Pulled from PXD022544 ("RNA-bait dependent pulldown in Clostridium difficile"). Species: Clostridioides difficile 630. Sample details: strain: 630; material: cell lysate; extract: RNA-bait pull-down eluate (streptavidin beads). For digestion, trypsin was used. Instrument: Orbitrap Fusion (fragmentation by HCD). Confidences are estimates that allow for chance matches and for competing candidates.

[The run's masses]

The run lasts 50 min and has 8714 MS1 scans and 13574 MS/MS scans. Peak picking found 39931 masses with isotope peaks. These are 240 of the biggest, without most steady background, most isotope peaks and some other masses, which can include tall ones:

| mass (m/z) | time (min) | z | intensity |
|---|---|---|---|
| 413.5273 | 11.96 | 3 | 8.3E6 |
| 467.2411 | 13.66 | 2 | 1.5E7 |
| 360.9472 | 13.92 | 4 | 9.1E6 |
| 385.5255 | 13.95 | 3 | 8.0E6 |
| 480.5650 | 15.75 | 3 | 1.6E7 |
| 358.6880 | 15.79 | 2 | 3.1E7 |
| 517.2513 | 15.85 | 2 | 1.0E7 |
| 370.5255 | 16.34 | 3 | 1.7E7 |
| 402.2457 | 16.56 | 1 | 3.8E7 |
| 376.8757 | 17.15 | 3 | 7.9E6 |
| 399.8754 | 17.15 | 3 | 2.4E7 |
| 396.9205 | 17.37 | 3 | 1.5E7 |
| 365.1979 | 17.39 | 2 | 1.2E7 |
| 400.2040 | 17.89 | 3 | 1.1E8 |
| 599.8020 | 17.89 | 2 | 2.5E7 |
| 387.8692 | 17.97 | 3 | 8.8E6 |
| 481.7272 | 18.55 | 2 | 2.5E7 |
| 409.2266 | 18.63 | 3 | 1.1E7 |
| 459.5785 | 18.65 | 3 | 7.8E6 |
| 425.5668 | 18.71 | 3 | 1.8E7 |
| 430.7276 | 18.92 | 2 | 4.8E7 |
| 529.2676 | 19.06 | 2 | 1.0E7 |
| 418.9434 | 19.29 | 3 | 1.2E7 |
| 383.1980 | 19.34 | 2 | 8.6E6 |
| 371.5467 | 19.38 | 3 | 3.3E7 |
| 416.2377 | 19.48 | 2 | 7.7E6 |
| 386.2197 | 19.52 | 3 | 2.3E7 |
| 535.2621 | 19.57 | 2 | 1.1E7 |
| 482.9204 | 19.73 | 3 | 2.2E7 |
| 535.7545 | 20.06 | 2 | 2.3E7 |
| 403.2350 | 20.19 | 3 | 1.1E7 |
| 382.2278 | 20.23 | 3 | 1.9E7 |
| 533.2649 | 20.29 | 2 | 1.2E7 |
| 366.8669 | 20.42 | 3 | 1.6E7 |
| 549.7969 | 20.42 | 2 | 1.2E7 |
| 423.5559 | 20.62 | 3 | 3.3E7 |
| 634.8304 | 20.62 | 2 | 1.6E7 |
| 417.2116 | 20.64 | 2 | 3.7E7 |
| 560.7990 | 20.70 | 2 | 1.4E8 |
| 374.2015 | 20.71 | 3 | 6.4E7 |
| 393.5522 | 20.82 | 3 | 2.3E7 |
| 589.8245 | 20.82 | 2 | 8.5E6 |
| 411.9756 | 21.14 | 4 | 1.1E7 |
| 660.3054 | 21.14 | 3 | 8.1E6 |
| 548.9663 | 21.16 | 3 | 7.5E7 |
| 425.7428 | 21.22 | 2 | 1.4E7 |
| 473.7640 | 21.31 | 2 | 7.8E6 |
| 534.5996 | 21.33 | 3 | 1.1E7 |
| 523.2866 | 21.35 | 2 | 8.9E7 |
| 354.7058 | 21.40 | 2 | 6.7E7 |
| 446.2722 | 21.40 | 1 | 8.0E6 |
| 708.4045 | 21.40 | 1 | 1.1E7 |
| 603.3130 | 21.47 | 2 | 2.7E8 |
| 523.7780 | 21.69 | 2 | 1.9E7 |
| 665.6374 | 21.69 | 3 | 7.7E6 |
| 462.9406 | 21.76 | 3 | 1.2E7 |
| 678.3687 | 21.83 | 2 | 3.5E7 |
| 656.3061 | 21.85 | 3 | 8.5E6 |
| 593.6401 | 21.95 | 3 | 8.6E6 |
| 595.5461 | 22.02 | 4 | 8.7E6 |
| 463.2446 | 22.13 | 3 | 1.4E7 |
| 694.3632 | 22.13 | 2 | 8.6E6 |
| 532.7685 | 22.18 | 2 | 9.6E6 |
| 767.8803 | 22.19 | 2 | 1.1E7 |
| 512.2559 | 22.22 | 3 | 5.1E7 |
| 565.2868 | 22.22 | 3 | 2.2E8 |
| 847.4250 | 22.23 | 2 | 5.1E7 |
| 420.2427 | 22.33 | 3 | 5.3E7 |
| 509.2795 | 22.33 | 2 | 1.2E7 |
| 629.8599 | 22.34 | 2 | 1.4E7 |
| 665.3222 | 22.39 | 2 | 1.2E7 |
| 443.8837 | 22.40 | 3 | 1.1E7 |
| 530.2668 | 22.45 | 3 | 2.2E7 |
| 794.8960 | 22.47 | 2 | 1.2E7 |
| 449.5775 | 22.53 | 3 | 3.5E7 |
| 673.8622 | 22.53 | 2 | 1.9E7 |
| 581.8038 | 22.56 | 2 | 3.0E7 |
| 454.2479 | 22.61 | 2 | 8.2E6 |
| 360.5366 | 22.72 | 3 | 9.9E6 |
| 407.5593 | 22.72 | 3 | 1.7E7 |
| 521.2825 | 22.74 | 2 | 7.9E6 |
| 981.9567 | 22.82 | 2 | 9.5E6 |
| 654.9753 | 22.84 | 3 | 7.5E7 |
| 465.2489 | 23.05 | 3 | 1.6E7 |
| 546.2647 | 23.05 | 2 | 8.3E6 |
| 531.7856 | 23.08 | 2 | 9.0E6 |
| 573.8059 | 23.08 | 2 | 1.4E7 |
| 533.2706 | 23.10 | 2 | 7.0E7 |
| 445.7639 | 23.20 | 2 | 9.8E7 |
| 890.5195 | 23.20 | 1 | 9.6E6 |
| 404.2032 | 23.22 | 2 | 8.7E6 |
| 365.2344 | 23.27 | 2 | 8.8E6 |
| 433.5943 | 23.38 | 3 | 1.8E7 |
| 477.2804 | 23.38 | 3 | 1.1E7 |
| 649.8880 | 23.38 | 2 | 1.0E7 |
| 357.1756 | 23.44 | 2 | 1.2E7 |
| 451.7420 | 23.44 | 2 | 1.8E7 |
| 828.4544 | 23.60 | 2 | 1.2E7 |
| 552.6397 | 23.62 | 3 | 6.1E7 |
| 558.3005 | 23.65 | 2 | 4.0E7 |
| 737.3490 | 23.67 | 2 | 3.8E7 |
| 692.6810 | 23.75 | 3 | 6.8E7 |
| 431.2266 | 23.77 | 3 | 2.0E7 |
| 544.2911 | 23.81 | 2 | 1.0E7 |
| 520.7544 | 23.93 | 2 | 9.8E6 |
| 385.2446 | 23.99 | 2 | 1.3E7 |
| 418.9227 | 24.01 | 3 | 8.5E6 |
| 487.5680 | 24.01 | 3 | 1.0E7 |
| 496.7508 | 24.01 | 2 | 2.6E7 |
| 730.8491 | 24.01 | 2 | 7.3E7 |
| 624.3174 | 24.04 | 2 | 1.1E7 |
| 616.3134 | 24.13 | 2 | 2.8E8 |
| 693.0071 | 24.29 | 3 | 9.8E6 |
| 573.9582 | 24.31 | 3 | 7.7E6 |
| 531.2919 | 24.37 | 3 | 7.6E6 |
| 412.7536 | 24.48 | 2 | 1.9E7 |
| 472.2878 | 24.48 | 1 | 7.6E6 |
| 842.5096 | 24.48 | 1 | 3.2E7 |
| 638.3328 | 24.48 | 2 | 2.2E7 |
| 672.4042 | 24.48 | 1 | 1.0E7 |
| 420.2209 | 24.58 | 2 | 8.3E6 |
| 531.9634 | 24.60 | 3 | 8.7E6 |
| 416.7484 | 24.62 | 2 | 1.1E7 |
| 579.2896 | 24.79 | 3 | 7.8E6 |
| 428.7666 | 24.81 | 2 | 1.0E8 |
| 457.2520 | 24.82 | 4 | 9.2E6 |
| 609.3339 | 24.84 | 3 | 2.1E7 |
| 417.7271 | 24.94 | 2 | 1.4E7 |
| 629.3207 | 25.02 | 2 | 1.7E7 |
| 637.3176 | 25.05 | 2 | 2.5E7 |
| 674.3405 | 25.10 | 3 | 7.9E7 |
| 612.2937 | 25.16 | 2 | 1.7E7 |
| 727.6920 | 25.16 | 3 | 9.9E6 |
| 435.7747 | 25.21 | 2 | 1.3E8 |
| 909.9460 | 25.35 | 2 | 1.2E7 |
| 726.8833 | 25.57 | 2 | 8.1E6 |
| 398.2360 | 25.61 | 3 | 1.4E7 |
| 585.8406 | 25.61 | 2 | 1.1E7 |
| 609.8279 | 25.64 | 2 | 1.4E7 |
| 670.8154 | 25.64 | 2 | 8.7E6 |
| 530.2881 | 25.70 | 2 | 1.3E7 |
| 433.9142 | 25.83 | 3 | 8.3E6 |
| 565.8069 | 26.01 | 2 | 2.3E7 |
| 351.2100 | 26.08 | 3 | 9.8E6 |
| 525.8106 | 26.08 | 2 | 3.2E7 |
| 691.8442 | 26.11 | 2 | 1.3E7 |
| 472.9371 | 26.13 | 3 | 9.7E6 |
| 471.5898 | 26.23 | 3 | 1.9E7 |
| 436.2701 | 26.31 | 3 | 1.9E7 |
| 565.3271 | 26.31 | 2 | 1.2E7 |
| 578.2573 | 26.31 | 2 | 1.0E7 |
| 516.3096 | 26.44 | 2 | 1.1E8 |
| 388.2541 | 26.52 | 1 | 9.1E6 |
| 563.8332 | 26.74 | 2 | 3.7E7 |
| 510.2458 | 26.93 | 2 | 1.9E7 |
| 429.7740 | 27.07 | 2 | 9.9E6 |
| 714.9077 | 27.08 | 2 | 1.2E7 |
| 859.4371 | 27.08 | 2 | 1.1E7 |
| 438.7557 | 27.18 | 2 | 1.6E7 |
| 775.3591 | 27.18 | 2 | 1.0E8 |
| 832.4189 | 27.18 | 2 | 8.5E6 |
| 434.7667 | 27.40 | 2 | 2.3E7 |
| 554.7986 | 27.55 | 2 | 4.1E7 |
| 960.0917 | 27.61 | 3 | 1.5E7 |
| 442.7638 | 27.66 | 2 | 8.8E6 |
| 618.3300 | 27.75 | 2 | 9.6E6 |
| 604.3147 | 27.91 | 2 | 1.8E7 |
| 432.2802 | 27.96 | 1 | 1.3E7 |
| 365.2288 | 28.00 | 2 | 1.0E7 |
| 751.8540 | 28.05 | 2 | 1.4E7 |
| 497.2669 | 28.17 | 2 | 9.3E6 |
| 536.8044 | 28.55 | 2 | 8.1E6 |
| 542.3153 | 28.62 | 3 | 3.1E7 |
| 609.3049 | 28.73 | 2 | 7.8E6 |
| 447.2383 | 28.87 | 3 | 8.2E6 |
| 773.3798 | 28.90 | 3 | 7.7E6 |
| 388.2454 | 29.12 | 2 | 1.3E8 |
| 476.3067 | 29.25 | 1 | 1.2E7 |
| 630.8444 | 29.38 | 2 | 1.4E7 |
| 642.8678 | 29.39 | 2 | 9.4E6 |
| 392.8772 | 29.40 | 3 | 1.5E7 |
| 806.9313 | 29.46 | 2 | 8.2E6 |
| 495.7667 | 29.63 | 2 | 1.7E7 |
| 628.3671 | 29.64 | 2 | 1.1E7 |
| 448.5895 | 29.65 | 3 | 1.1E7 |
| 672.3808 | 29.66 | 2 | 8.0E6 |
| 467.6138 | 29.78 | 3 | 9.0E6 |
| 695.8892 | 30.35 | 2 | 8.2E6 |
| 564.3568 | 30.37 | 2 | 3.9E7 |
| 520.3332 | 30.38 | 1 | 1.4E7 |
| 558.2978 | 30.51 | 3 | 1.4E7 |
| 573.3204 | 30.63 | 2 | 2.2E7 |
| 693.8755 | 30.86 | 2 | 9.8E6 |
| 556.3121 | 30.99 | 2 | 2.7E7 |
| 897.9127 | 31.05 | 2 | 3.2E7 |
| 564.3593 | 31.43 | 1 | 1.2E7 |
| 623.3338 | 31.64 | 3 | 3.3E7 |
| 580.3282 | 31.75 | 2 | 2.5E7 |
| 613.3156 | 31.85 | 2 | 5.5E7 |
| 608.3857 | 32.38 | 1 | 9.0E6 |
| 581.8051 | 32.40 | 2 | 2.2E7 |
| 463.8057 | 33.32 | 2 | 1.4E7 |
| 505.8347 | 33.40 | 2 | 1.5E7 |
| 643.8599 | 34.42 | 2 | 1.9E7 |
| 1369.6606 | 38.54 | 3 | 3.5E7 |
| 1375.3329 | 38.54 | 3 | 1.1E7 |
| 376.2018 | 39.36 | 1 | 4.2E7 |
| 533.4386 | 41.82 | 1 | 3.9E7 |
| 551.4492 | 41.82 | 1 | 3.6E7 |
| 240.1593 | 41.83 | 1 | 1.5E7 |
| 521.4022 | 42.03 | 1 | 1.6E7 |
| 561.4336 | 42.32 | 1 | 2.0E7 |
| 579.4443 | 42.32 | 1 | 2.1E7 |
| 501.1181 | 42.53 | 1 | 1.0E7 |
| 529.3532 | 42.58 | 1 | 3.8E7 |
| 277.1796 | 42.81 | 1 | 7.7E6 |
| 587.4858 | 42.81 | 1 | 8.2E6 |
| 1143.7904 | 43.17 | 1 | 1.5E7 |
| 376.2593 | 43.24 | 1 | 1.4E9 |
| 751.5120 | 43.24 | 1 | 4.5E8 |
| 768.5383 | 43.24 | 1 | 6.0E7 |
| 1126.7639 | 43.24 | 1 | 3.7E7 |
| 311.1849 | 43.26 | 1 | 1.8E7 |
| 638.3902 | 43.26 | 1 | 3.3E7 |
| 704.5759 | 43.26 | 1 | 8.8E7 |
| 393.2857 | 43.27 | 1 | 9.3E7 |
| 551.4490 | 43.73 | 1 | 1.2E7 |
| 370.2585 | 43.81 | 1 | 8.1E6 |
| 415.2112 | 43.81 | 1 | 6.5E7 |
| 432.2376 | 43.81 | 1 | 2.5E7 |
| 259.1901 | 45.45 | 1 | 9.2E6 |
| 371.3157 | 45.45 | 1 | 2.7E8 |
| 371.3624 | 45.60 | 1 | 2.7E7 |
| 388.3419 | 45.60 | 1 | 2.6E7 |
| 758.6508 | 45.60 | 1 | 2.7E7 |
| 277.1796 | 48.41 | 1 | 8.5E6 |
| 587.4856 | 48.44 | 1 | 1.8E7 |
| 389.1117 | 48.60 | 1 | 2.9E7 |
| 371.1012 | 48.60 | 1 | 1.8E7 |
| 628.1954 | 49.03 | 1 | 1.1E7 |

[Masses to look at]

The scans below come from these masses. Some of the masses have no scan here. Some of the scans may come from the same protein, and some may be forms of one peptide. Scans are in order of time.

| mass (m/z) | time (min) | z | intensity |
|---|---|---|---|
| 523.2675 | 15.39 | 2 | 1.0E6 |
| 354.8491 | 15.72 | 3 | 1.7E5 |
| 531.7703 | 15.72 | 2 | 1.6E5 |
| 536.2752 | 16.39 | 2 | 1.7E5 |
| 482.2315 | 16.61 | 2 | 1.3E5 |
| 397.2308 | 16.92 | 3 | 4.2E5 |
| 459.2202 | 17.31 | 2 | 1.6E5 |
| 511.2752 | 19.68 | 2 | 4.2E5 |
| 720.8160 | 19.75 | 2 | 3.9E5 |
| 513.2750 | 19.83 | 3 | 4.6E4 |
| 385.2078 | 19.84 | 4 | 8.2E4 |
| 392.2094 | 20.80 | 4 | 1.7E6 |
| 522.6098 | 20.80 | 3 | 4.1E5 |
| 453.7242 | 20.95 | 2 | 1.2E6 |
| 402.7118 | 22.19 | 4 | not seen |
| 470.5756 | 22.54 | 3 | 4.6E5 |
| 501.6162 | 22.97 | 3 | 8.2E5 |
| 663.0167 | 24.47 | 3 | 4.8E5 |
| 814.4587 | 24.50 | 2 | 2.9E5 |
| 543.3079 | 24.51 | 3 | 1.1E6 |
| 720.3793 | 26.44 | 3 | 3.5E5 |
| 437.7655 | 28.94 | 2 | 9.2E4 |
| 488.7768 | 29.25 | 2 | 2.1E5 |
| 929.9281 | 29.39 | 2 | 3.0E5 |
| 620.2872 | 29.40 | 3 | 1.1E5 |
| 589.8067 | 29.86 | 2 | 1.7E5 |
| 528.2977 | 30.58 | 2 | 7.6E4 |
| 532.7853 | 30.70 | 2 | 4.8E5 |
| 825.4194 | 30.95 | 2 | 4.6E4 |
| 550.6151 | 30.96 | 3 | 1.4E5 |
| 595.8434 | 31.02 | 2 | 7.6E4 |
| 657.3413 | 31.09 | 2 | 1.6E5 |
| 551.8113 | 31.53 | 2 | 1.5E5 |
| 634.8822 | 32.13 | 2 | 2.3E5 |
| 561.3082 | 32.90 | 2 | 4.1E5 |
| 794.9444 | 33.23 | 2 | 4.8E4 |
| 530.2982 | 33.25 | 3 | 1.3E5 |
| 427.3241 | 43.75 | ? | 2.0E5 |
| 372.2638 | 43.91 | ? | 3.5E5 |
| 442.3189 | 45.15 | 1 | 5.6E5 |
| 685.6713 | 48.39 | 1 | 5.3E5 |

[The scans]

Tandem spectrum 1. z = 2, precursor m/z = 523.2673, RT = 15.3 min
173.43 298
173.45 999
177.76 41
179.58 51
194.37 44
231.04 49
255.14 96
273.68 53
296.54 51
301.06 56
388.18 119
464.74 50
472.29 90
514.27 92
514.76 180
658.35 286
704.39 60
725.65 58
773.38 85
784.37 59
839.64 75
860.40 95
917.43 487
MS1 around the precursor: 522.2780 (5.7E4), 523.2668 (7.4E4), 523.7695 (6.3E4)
Candidate: KGSDGEISPR
Probability correct: 0.99
Other candidates: none close
Assignments: 255.14: b3-18, 388.18: b4, 472.29: y4, 514.27: prec-18^2, 514.76: prec-17^2, 658.35: y6, 773.38: y7, 917.43: y9

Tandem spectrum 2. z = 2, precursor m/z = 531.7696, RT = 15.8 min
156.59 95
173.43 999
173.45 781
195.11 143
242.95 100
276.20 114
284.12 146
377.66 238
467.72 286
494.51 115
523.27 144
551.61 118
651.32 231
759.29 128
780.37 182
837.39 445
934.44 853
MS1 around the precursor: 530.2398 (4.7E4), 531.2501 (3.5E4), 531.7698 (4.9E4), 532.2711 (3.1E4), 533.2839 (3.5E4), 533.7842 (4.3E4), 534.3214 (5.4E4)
Candidate: KPGEFSGGQR
Probability correct: 0.90
Other candidates: none close
Assignments: 284.12: internal PGE, 467.72: y9^2, 651.32: y6, 780.37: y7, 837.39: y8, 934.44: y9

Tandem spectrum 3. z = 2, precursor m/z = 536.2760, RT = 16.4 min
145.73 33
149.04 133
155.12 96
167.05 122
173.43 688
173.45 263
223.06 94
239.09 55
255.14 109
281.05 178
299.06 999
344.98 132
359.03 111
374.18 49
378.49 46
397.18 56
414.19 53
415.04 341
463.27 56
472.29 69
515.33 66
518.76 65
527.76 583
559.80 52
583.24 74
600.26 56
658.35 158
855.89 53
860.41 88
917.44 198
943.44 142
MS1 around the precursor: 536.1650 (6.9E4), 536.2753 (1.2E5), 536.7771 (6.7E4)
Candidate: [Delta:H(2)C(2)]-KGSDGEISPR
Probability correct: 0.40
Other candidates: anything else, probability 0.60
Assignments: 155.12: b1, 255.14: y2-17, 397.18: b4-17, 414.19: b4, 472.29: y4, 527.76: prec-17^2, 583.24: b6-17, 600.26: b6, 658.35: y6, 860.41: y8, 917.44: y9

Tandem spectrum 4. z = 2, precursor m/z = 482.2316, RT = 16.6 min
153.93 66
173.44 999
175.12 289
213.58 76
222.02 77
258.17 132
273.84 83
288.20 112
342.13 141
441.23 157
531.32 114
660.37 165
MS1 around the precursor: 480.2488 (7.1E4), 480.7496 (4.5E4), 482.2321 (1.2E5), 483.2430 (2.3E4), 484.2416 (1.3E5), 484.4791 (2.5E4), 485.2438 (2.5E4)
Candidate: [Acetyl]-M[Oxidation]NEDKIR
Probability correct: 0.95
Other candidates: none close
Assignments: 175.12: y1, 288.20: y2, 531.32: y4, 660.37: y5

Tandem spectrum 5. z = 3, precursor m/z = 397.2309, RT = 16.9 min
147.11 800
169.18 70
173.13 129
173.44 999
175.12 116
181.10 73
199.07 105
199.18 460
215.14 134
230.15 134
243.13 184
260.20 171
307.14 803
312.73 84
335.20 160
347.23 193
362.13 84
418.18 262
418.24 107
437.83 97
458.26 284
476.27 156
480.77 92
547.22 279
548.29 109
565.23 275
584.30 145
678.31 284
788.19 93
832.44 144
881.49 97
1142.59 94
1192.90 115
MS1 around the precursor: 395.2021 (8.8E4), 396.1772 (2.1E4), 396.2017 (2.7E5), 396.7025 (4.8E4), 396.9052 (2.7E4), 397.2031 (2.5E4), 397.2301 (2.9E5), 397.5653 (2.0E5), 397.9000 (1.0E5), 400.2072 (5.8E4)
Candidate: KTKENIESLK
Probability correct: 0.99
Other candidates: none close
Assignments: 147.11: y1, 230.15: b2, 260.20: y2, 347.23: y3, 458.26: y4-18, 476.27: y4, 480.77: y8^2, 584.30: b5-17, 832.44: y7

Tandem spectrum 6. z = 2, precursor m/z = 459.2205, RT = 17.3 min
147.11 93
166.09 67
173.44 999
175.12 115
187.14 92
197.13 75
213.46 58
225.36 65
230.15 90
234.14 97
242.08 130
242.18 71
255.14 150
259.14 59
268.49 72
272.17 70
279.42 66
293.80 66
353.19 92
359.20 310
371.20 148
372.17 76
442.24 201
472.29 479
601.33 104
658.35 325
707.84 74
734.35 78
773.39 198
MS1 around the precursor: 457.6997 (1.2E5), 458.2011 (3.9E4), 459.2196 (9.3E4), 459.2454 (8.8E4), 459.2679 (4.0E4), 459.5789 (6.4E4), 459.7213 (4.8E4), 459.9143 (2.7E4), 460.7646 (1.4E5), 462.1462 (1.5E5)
Against scan 1, the neutral mass is about 128.09 Da lighter. Recurring here: scan 1's y4, y6 and y7.
Candidate: GSDGEISPR
Probability correct: 0.99
Other candidates: none close
Assignments: 175.12: y1, 242.08: b3-18, 255.14: y2-17, 272.17: y2, 359.20: y3, 472.29: y4, 601.33: y5, 658.35: y6, 773.39: y7

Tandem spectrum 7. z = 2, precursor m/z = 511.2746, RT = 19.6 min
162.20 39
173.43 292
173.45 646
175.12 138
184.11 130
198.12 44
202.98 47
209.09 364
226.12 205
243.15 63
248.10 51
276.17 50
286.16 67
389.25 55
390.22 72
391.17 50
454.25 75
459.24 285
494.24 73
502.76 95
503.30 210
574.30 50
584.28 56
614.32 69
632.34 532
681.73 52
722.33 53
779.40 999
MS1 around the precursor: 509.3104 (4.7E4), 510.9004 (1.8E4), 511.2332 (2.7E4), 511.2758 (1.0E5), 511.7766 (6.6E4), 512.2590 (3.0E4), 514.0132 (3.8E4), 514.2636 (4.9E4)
Candidate: NKFENITR
Probability correct: 0.99
Other candidates: none close
Assignments: 175.12: y1, 226.12: b2-17, 243.15: b2, 276.17: y2, 389.25: y3, 390.22: b3, 454.25: y7^2, 502.76: prec-17^2, 503.30: y4, 614.32: y5-18, 632.34: y5, 779.40: y6

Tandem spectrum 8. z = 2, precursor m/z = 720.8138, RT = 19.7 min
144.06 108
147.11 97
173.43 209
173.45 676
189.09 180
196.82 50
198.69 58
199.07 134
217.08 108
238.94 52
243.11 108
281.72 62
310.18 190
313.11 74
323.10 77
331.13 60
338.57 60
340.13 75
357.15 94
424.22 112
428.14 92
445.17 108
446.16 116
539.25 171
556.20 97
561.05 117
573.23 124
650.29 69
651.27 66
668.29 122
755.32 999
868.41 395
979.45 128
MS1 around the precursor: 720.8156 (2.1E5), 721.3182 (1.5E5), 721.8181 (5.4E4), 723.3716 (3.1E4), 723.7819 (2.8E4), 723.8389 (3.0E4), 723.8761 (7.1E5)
Candidate: DTNNQISEDNYK
Probability correct: 0.99
Other candidates: none close
Assignments: 147.11: y1, 189.09: a2, 199.07: b2-18, 217.08: b2, 243.11: internal NQ, 310.18: y2, 313.11: b3-18, 357.15: internal NNQ, 424.22: y3, 428.14: b4-17, 445.17: b4, 446.16: internal SEDN, 539.25: y4, 556.20: b5-17, 573.23: b5, 668.29: y5, 755.32: y6, 868.41: y7

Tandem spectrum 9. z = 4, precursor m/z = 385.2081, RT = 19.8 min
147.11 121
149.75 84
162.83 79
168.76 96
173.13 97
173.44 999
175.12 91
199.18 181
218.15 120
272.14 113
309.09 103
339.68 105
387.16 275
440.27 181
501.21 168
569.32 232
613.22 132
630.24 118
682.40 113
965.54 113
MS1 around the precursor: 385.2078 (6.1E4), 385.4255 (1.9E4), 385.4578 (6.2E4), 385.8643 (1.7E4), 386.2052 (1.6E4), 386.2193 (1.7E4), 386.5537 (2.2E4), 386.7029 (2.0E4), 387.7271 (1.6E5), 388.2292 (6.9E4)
Candidate: RDDNELLLEHRK
Probability correct: 0.99
Other candidates: none close
Assignments: 147.11: y1, 272.14: b2, 387.16: b3, 440.27: y3, 501.21: b4, 569.32: y4, 613.22: b5-17, 682.40: y5

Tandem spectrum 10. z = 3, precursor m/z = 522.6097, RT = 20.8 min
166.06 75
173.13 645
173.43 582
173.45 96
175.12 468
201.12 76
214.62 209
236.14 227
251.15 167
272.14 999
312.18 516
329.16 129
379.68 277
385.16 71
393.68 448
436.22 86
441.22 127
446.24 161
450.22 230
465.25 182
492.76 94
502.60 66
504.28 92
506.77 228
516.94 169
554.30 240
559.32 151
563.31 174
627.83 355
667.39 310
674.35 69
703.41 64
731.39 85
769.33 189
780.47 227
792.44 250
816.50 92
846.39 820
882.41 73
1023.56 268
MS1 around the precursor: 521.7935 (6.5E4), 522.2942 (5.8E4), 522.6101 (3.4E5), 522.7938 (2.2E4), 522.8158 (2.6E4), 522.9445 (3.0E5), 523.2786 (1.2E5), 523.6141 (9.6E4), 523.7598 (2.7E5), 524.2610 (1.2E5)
Candidate: RRDDNELLLEHR
Probability correct: 0.99
Other candidates: none close
Assignments: 175.12: y1, 214.62: b3^2, 272.14: b4^2, 312.18: y2, 329.16: b5^2, 385.16: b6-17^2, 393.68: b6^2, 441.22: y3, 450.22: b7^2, 506.77: b8^2, 516.94: prec-17^3, 554.30: y4, 563.31: b9^2, 627.83: b10^2, 667.39: y5, 769.33: b6-17, 780.47: y6, 882.41: b7-17, 1023.56: y8

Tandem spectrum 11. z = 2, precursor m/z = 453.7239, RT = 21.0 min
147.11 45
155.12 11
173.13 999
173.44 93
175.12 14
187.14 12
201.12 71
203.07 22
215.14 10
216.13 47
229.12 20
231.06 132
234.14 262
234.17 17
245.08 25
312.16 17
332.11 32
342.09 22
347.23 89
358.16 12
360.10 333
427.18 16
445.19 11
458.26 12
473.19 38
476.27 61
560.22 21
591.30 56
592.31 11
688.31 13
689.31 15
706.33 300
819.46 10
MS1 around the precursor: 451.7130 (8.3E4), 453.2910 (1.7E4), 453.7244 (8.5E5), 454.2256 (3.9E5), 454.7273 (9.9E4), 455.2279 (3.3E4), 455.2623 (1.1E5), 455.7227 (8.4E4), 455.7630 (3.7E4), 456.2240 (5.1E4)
Candidate: SIDDEISK
Probability correct: 0.50
Other candidates: SLDDEISK, probability 0.50
Leucine and isoleucine cannot be told apart here.
Assignments for the leading candidate: 147.11: y1, 173.13: a2, 201.12: b2, 203.07: internal DD-28, 216.13: y2-18, 229.12: internal ID, 231.06: internal DD, 234.14: y2, 245.08: internal DE, 342.09: internal DDE-18, 347.23: y3, 358.16: internal DEI, 360.10: internal DDE, 445.19: internal DEIS, 458.26: y4-18, 473.19: internal IDDE, 476.27: y4, 560.22: b5, 591.30: y5, 688.31: y6-18, 706.33: y6

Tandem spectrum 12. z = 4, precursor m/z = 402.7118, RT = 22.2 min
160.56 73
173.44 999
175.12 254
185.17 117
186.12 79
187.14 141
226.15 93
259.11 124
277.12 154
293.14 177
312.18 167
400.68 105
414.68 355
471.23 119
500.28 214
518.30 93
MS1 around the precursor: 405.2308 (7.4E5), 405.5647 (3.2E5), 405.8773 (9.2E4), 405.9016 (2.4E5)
Candidate: [Acetyl]-RRDDNELLLEHR
Probability correct: 0.35
Other candidates: anything else, probability 0.65
Assignments: 175.12: y1, 293.14: b4^2, 312.18: y2, 414.68: b6^2, 471.23: b7^2

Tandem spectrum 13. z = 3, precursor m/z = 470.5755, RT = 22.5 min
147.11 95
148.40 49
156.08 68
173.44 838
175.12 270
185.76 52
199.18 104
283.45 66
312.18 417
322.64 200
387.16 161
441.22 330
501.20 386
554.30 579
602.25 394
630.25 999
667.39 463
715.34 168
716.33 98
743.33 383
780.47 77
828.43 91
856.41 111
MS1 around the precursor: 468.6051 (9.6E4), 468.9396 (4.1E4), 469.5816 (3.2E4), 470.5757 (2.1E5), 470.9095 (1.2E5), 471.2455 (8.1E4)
Against scan 9, this peptide measures about 128.10 Da lighter. Shared peaks include scan 9's b3 and b4. Moved by the same mass: that scan's y3 to 312.18 (y2 here), y4 to 441.22 (y3 here), y5 to 554.30 (y4 here).
Candidate: RDDNELLLEHR
Probability correct: 0.99
Other candidates: none close
Assignments: 175.12: y1, 312.18: y2, 387.16: b3, 441.22: y3, 501.20: b4, 554.30: y4, 602.25: a5, 630.25: b5, 667.39: y5, 715.34: a6, 743.33: b6, 780.47: y6, 856.41: b7

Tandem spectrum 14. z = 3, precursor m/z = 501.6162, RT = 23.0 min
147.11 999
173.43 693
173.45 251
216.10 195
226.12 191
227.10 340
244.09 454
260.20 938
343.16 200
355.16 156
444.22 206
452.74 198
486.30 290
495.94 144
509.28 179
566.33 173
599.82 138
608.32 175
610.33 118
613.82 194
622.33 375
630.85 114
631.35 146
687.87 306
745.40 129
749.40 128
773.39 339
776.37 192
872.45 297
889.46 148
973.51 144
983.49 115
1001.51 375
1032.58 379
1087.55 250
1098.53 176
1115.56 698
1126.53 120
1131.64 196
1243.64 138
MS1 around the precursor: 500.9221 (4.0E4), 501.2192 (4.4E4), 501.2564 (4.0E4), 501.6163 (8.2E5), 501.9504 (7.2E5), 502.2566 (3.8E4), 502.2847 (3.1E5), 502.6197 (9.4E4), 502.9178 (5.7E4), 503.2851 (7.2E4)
Candidate: KNEVYNRIPEIK
Probability correct: 0.99
Other candidates: none close
Assignments: 147.11: y1, 216.10: internal NE-28, 226.12: b2-17, 227.10: internal PE, 244.09: internal NE, 260.20: y2, 343.16: internal NEV, 355.16: b3-17, 444.22: b7-17^2, 452.74: b7^2, 486.30: y4, 495.94: prec-17^3, 509.28: b8^2, 566.33: y9^2, 613.82: b10-17^2, 622.33: b10^2, 630.85: y10^2, 631.35: y10^2 M+1, 687.87: y11^2, 1032.58: y8, 1131.64: y9, 1243.64: b10

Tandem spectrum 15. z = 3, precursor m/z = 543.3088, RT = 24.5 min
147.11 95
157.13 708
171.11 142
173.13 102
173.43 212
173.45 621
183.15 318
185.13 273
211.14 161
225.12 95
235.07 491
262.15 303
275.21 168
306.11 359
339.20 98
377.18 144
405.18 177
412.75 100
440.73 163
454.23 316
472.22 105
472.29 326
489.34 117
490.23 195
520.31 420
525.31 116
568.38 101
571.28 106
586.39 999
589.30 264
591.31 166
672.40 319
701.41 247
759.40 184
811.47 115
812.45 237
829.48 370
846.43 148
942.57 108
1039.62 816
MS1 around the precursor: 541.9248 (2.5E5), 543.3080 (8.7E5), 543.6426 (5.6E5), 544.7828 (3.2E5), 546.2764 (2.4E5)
Candidate: ALM[Oxidation]SAVPIQDPTIKK
Probability correct: 0.99
Other candidates: none close
Assignments: 147.11: y1, 157.13: a2, 171.11: internal AV, 183.15: internal PI-28, 185.13: b2, 211.14: internal PI, 235.07: internal M[Oxidation]S, 275.21: y2, 306.11: internal M[Oxidation]SA, 339.20: internal PIQ, 405.18: internal M[Oxidation]SAV, 472.22: b5-18, 489.34: y4, 490.23: b5, 520.31: y9^2, 525.31: b6-64, 568.38: y5-18, 586.39: y5, 589.30: b6, 701.41: y6, 811.47: y7-18, 812.45: y7-17, 829.48: y7, 942.57: y8, 1039.62: y9

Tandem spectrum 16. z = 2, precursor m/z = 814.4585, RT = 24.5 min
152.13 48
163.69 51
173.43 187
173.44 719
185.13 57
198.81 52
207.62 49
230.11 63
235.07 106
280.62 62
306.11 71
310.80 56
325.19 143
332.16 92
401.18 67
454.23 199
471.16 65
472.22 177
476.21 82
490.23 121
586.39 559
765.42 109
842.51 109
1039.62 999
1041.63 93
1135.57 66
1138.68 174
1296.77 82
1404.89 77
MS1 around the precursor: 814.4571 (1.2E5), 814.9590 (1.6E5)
The same neutral mass as scan 15, in a different charge state and at about the same time. The peaks in common include scan 15's b2, b5, y5 and y9.
Candidate: ALM[Oxidation]SAVPIQDPTIKK
Probability correct: 0.90
Other candidates: none close
Assignments: 185.13: b2, 235.07: internal M[Oxidation]S, 306.11: internal M[Oxidation]SA, 332.16: b3, 401.18: b4-18, 454.23: internal PIQD, 472.22: b5-18, 490.23: b5, 586.39: y5, 1039.62: y9, 1138.68: y10

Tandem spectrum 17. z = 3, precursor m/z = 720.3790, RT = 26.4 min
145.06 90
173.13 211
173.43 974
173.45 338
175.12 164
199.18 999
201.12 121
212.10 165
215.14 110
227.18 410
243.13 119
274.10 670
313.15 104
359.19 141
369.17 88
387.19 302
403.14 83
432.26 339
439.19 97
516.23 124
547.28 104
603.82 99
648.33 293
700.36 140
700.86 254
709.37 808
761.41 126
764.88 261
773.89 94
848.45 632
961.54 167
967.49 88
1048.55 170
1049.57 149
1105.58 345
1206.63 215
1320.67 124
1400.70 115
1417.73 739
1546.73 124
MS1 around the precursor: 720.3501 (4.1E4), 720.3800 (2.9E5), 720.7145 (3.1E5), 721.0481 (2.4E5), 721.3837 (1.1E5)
Candidate: ILSGEIEPNTGSISITDKER
Probability correct: 0.99
Other candidates: none close
Assignments: 145.06: internal SG, 173.13: internal LS-28, 175.12: y1, 199.18: a2, 201.12: internal LS, 212.10: internal PN, 215.14: internal IT, 227.18: b2, 243.13: internal EI, 274.10: internal SGE, 313.15: internal PNT, 359.19: internal TGSI, 387.19: internal LSGE, 432.26: y3, 547.28: y4, 603.82: y11^2, 648.33: y5, 700.36: y13-18^2, 700.86: y13-17^2, 709.37: y13^2, 761.41: y6, 764.88: y14-18^2, 773.89: y14^2, 848.45: y7, 961.54: y8, 1048.55: y9, 1105.58: y10, 1206.63: y11, 1320.67: y12, 1400.70: y13-17, 1417.73: y13

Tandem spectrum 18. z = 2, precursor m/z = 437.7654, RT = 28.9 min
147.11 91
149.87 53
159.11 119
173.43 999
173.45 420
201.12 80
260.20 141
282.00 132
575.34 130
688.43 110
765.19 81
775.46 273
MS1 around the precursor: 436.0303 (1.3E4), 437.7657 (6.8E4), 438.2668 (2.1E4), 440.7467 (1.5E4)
Candidate: VSIESVLK
Probability correct: 0.98
Other candidates: none close
Assignments: 147.11: y1, 159.11: a2, 260.20: y2, 575.34: y5, 688.43: y6, 775.46: y7

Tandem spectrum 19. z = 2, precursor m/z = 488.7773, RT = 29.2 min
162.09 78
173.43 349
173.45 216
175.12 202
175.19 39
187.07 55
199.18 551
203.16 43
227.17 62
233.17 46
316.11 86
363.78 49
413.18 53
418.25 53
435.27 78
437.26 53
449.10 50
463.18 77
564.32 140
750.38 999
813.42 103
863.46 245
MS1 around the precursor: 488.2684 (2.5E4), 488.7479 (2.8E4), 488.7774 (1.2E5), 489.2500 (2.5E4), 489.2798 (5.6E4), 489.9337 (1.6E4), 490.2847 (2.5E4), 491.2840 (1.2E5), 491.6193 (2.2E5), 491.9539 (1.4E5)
Candidate: IIGEEFIR
Probability correct: 0.99
Other candidates: none close
Assignments: 175.12: y1, 187.07: internal GE, 199.18: a2, 227.17: b2, 316.11: internal GEE, 418.25: y3-17, 435.27: y3, 463.18: internal GEEF, 564.32: y4, 750.38: y6, 863.46: y7

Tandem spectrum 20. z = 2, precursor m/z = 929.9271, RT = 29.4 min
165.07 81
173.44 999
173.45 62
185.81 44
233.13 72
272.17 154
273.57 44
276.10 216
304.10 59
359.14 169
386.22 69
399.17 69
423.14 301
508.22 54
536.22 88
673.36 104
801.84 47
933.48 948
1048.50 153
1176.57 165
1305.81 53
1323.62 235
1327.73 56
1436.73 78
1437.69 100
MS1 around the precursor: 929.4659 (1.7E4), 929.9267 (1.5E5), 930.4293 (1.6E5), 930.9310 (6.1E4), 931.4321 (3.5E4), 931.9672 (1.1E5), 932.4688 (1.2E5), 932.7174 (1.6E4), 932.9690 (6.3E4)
Candidate: M[Oxidation]QM[Oxidation]IFQDPYSSLNPR
Probability correct: 0.99
Other candidates: none close
Assignments: 272.17: y2, 276.10: b2, 359.14: b3-64, 386.22: y3, 423.14: b3, 536.22: b4, 673.36: y6, 933.48: y8, 1048.50: y9, 1176.57: y10, 1323.62: y11, 1436.73: y12

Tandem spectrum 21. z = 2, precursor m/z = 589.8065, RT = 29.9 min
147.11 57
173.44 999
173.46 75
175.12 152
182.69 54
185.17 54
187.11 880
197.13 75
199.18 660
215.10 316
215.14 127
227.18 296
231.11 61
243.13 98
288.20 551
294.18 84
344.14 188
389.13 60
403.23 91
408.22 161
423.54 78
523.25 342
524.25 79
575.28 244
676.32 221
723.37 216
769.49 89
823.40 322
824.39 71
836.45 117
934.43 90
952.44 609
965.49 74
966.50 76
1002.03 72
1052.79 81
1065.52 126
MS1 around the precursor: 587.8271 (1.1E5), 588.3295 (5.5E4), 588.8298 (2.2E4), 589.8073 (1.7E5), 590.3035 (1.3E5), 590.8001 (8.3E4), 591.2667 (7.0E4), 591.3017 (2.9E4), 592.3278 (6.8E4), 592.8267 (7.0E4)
Candidate: ILEFTGDDLR
Probability correct: 0.99
Other candidates: none close
Assignments: 175.12: y1, 199.18: a2, 215.14: internal LE-28, 227.18: b2, 243.13: internal LE, 288.20: y2, 344.14: internal DDL, 389.13: internal TGDD, 403.23: y3, 575.28: y5, 676.32: y6, 823.40: y7, 934.43: y8-18, 952.44: y8, 1065.52: y9

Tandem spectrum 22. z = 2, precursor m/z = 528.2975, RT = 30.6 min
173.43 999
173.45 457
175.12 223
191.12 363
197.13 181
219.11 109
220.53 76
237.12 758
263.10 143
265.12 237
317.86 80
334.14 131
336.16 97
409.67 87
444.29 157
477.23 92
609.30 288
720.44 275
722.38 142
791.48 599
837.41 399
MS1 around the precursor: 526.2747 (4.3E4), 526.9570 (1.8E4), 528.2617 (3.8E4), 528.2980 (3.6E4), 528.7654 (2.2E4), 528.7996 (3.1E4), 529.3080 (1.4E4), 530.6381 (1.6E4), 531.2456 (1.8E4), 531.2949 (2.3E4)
Candidate: TYAYLVGLR
Probability correct: 0.99
Other candidates: none close
Assignments: 175.12: y1, 237.12: a2, 265.12: b2, 336.16: b3, 444.29: y4, 720.44: y6, 791.48: y7
Apparently also in the isolation window: AFDITFADR/2 at m/z 528.26, with 219.11: b2, 334.14: b3, 609.30: y5, 722.38: y6, 837.41: y7

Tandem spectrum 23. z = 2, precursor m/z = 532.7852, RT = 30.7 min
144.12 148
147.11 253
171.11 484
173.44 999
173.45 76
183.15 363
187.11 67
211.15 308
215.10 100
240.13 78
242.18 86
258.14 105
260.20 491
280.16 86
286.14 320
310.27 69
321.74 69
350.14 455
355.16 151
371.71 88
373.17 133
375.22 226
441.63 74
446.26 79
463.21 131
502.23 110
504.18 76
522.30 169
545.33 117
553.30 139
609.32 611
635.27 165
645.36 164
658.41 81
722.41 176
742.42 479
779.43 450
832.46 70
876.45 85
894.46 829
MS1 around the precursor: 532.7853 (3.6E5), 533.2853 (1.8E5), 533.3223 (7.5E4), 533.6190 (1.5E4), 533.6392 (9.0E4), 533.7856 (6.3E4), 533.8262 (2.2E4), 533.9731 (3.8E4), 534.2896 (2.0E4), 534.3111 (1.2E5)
Candidate: AVDGISFDLK
Probability correct: 0.99
Other candidates: none close
Assignments: 147.11: y1, 171.11: b2, 187.11: internal VD-28, 215.10: internal VD, 242.18: y2-18, 258.14: a3, 260.20: y2, 286.14: b3, 350.14: internal SFD, 373.17: internal DGIS, 375.22: y3, 463.21: internal ISFD, 522.30: y4, 609.32: y5, 722.41: y6, 779.43: y7, 876.45: y8-18, 894.46: y8

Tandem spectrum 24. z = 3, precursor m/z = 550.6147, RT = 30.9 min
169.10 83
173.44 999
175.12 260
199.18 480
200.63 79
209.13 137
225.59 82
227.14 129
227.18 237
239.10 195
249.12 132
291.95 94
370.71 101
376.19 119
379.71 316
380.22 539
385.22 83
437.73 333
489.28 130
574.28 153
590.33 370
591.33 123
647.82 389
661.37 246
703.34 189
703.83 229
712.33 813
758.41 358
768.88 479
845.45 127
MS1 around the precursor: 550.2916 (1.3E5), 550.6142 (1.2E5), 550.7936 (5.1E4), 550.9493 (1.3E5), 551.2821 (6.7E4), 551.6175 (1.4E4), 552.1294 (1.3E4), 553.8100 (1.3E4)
Candidate: ILEFTGDDLRWER
Probability correct: 0.99
Other candidates: none close
Assignments: 175.12: y1, 199.18: a2, 227.18: b2, 249.12: internal FT, 380.22: y5^2, 437.73: y6^2, 574.28: y9^2, 647.82: y10^2, 703.34: y11-18^2, 703.83: y11-17^2, 712.33: y11^2, 768.88: y12^2

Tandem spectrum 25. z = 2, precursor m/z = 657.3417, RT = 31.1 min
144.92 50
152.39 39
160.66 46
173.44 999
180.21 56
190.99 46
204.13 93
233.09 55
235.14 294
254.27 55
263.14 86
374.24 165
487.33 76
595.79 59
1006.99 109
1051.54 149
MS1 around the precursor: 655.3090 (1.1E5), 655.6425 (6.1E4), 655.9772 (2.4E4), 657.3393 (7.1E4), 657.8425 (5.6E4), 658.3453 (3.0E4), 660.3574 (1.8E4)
Candidate: VYSTDNFLGLGK
Probability correct: 0.90
Other candidates: none close
Assignments: 204.13: y2, 235.14: a2, 263.14: b2, 374.24: y4, 1051.54: y10

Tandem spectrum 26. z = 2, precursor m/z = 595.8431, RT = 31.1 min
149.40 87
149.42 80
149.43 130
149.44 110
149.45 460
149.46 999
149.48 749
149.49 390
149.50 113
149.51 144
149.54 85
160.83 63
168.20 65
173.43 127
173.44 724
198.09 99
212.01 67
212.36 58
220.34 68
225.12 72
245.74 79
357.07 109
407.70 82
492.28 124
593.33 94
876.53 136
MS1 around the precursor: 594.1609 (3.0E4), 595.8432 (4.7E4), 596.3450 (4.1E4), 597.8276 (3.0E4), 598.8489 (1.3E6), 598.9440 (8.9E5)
Candidate: GSAVALVTPFTK
Probability correct: 0.90
Other candidates: none close
Assignments: 198.09: b3-18, 492.28: y4, 593.33: y5, 876.53: y8

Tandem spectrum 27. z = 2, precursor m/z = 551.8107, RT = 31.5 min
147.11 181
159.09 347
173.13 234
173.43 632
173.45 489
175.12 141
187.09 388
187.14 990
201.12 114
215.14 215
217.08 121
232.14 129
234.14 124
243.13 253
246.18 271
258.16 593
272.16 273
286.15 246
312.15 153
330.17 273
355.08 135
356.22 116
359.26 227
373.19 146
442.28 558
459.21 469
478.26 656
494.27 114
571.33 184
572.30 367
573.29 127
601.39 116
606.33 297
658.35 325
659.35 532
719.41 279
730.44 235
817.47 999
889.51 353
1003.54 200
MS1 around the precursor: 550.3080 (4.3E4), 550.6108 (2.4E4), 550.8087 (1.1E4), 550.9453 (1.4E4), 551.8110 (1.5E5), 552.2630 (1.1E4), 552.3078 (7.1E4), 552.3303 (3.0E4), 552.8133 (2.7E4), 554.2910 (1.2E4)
Candidate: VWSELELVK
Probability correct: 0.99
Other candidates: none close
Assignments: 147.11: y1, 159.09: imm. W, 246.18: y2, 258.16: a2, 286.15: b2, 312.15: internal SEL-18, 330.17: internal SEL, 356.22: internal LEL, 359.26: y3, 373.19: b3, 459.21: internal SELE, 601.39: y5, 730.44: y6, 817.47: y7, 1003.54: y8

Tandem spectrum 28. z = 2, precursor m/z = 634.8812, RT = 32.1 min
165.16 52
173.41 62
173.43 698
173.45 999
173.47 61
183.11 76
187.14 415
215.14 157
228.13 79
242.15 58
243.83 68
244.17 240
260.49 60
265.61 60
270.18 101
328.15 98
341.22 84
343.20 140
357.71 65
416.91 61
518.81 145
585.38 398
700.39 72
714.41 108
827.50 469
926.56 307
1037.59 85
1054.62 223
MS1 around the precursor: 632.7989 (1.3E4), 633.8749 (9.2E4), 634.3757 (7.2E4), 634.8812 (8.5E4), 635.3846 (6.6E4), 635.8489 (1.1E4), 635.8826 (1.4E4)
Candidate: TIQVIEPLSLR
Probability correct: 0.99
Other candidates: none close
Assignments: 187.14: a2, 215.14: b2, 228.13: internal QV, 242.15: internal IQ, 341.22: internal IQV, 343.20: b3, 357.71: y6^2, 518.81: y9-18^2, 585.38: y5, 714.41: y6, 827.50: y7, 926.56: y8, 1037.59: y9-17, 1054.62: y9

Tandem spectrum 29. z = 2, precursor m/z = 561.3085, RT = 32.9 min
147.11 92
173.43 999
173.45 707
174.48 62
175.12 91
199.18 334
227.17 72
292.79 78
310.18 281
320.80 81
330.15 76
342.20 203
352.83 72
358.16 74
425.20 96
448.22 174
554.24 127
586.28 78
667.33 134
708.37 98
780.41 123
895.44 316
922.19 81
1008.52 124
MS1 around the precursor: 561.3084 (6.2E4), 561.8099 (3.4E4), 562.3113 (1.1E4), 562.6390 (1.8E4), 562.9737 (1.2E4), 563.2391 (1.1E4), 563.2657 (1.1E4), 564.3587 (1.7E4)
Candidate: ILDILEDYK
Probability correct: 0.99
Other candidates: none close
Assignments: 147.11: y1, 199.18: a2, 227.17: b2, 310.18: y2, 342.20: b3, 358.16: internal LED, 425.20: y3, 448.22: y7^2, 554.24: y4, 667.33: y5, 780.41: y6, 895.44: y7, 1008.52: y8

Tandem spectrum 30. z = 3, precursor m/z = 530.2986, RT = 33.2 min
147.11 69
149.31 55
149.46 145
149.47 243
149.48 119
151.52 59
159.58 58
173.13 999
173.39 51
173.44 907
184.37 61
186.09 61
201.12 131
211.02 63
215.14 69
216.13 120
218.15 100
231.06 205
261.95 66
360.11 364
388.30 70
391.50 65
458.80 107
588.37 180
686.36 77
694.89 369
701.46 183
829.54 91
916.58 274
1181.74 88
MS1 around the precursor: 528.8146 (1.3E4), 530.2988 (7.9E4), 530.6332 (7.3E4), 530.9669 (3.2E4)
Candidate: SIDDEISKIGLSLAK
Probability correct: 0.99
Other candidates: none close
Assignments: 147.11: y1, 173.13: a2, 201.12: b2, 216.13: internal SK, 218.15: y2, 231.06: internal DD, 360.11: internal DDE, 458.80: y9^2, 588.37: y6, 694.89: y13^2, 701.46: y7, 916.58: y9

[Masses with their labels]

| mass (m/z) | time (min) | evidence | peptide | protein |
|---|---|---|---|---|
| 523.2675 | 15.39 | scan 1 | KGSDGEISPR | dnaI |
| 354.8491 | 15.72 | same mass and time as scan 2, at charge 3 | KPGEFSGGQR | ABC-type transport system, ATP-binding protein putative oligopeptide transport system (Q183A4) |
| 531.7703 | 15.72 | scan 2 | KPGEFSGGQR | ABC-type transport system, ATP-binding protein putative oligopeptide transport system (Q183A4) |
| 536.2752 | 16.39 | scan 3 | [Delta:H(2)C(2)]-KGSDGEISPR (only a guess) | dnaI, if the peptide is right |
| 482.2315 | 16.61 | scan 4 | [Acetyl]-M[Oxidation]NEDKIR | dnaI |
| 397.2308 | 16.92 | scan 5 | KTKENIESLK | dnaI |
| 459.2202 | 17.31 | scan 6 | GSDGEISPR | dnaI |
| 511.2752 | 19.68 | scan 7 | NKFENITR | malY |
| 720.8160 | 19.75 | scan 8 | DTNNQISEDNYK | dnaI |
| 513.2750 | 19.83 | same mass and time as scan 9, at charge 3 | RDDNELLLEHRK | dnaI |
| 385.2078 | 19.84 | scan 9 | RDDNELLLEHRK | dnaI |
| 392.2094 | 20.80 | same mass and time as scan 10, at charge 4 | RRDDNELLLEHR | dnaI |
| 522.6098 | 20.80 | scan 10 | RRDDNELLLEHR | dnaI |
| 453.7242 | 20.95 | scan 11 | SIDDEISK (I or L uncertain) | dnaI |
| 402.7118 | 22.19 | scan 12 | [Acetyl]-RRDDNELLLEHR (only a guess) | dnaI, if the peptide is right |
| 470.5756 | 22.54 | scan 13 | RDDNELLLEHR | dnaI |
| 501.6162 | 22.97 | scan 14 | KNEVYNRIPEIK | dnaI |
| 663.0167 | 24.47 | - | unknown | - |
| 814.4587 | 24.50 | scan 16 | ALM[Oxidation]SAVPIQDPTIKK | ABC-type transport system, ATP-binding protein putative oligopeptide transport system (Q183A4) |
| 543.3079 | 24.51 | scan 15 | ALM[Oxidation]SAVPIQDPTIKK | ABC-type transport system, ATP-binding protein putative oligopeptide transport system (Q183A4) |
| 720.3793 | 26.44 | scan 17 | ILSGEIEPNTGSISITDKER | ABC-type transport system, ATP-binding protein (Q188D7) |
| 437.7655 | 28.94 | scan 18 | VSIESVLK | Transcriptional regulator, DeoR family (Q184Y0) |
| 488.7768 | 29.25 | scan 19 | IIGEEFIR | guaA |
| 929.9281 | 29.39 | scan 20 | M[Oxidation]QM[Oxidation]IFQDPYSSLNPR | ABC-type transport system, ATP-binding protein putative oligopeptide transport system (Q183A4) |
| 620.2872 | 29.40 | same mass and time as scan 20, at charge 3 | M[Oxidation]QM[Oxidation]IFQDPYSSLNPR | ABC-type transport system, ATP-binding protein putative oligopeptide transport system (Q183A4) |
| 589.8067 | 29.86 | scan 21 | ILEFTGDDLR | dnaI |
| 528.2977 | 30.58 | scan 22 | TYAYLVGLR | guaA |
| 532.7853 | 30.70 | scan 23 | AVDGISFDLK | ABC-type transport system, ATP-binding protein putative oligopeptide transport system (Q183A4) |
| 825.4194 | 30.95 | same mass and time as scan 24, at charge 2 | ILEFTGDDLRWER | dnaI |
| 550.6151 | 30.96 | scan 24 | ILEFTGDDLRWER | dnaI |
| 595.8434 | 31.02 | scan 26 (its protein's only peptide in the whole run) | GSAVALVTPFTK | dapA3 (rests on one peptide) |
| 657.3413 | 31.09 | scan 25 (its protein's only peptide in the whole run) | VYSTDNFLGLGK | truB (rests on one peptide) |
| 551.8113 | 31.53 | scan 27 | VWSELELVK | malY |
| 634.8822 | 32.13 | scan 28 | TIQVIEPLSLR | Transcriptional regulator, DeoR family (Q184Y0) |
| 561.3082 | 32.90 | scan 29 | ILDILEDYK | dnaI |
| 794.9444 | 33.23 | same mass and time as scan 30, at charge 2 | SIDDEISKIGLSLAK | dnaI |
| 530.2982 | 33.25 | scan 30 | SIDDEISKIGLSLAK | dnaI |
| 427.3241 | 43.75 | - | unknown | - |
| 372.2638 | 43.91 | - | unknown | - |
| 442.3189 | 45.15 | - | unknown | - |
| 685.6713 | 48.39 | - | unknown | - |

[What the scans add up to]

- Scans 1, 4, 5, 6, 8, 9, 10, 11, 13, 14, 21, 24, 29 and 30: 14 peptides of Helicase loader ATPase, dnaI (dnaI, Q181Q5). These scans cover residues 1-7, 16-54, 69-78, 154-163, 224-232, 236-247 and 316-328 of its 330 residues. Scans 3 and 12 may belong here too.
- Scans 2, 15, 16, 20 and 23: 4 peptides of ABC-type transport system, ATP-binding protein putative oligopeptide transport system (CD630_26700, Q183A4). These scans cover residues 33-42, 97-111, 154-163 and 256-270 of its 323 residues.
- Scans 7 and 27: 2 peptides of cysteine-S-conjugate beta-lyase (malY, Q184L6). These scans cover residues 176-184 and 254-261 of its 394 residues.
- Scans 18 and 28: 2 peptides of Transcriptional regulator, DeoR family (CD630_31440, Q184Y0). These scans cover residues 134-141 and 294-304 of its 320 residues.
- Scans 19 and 22: 2 peptides of GMP synthase [glutamine-hydrolyzing] (guaA, Q18CT8). These scans cover residues 298-305 and 451-459 of its 511 residues.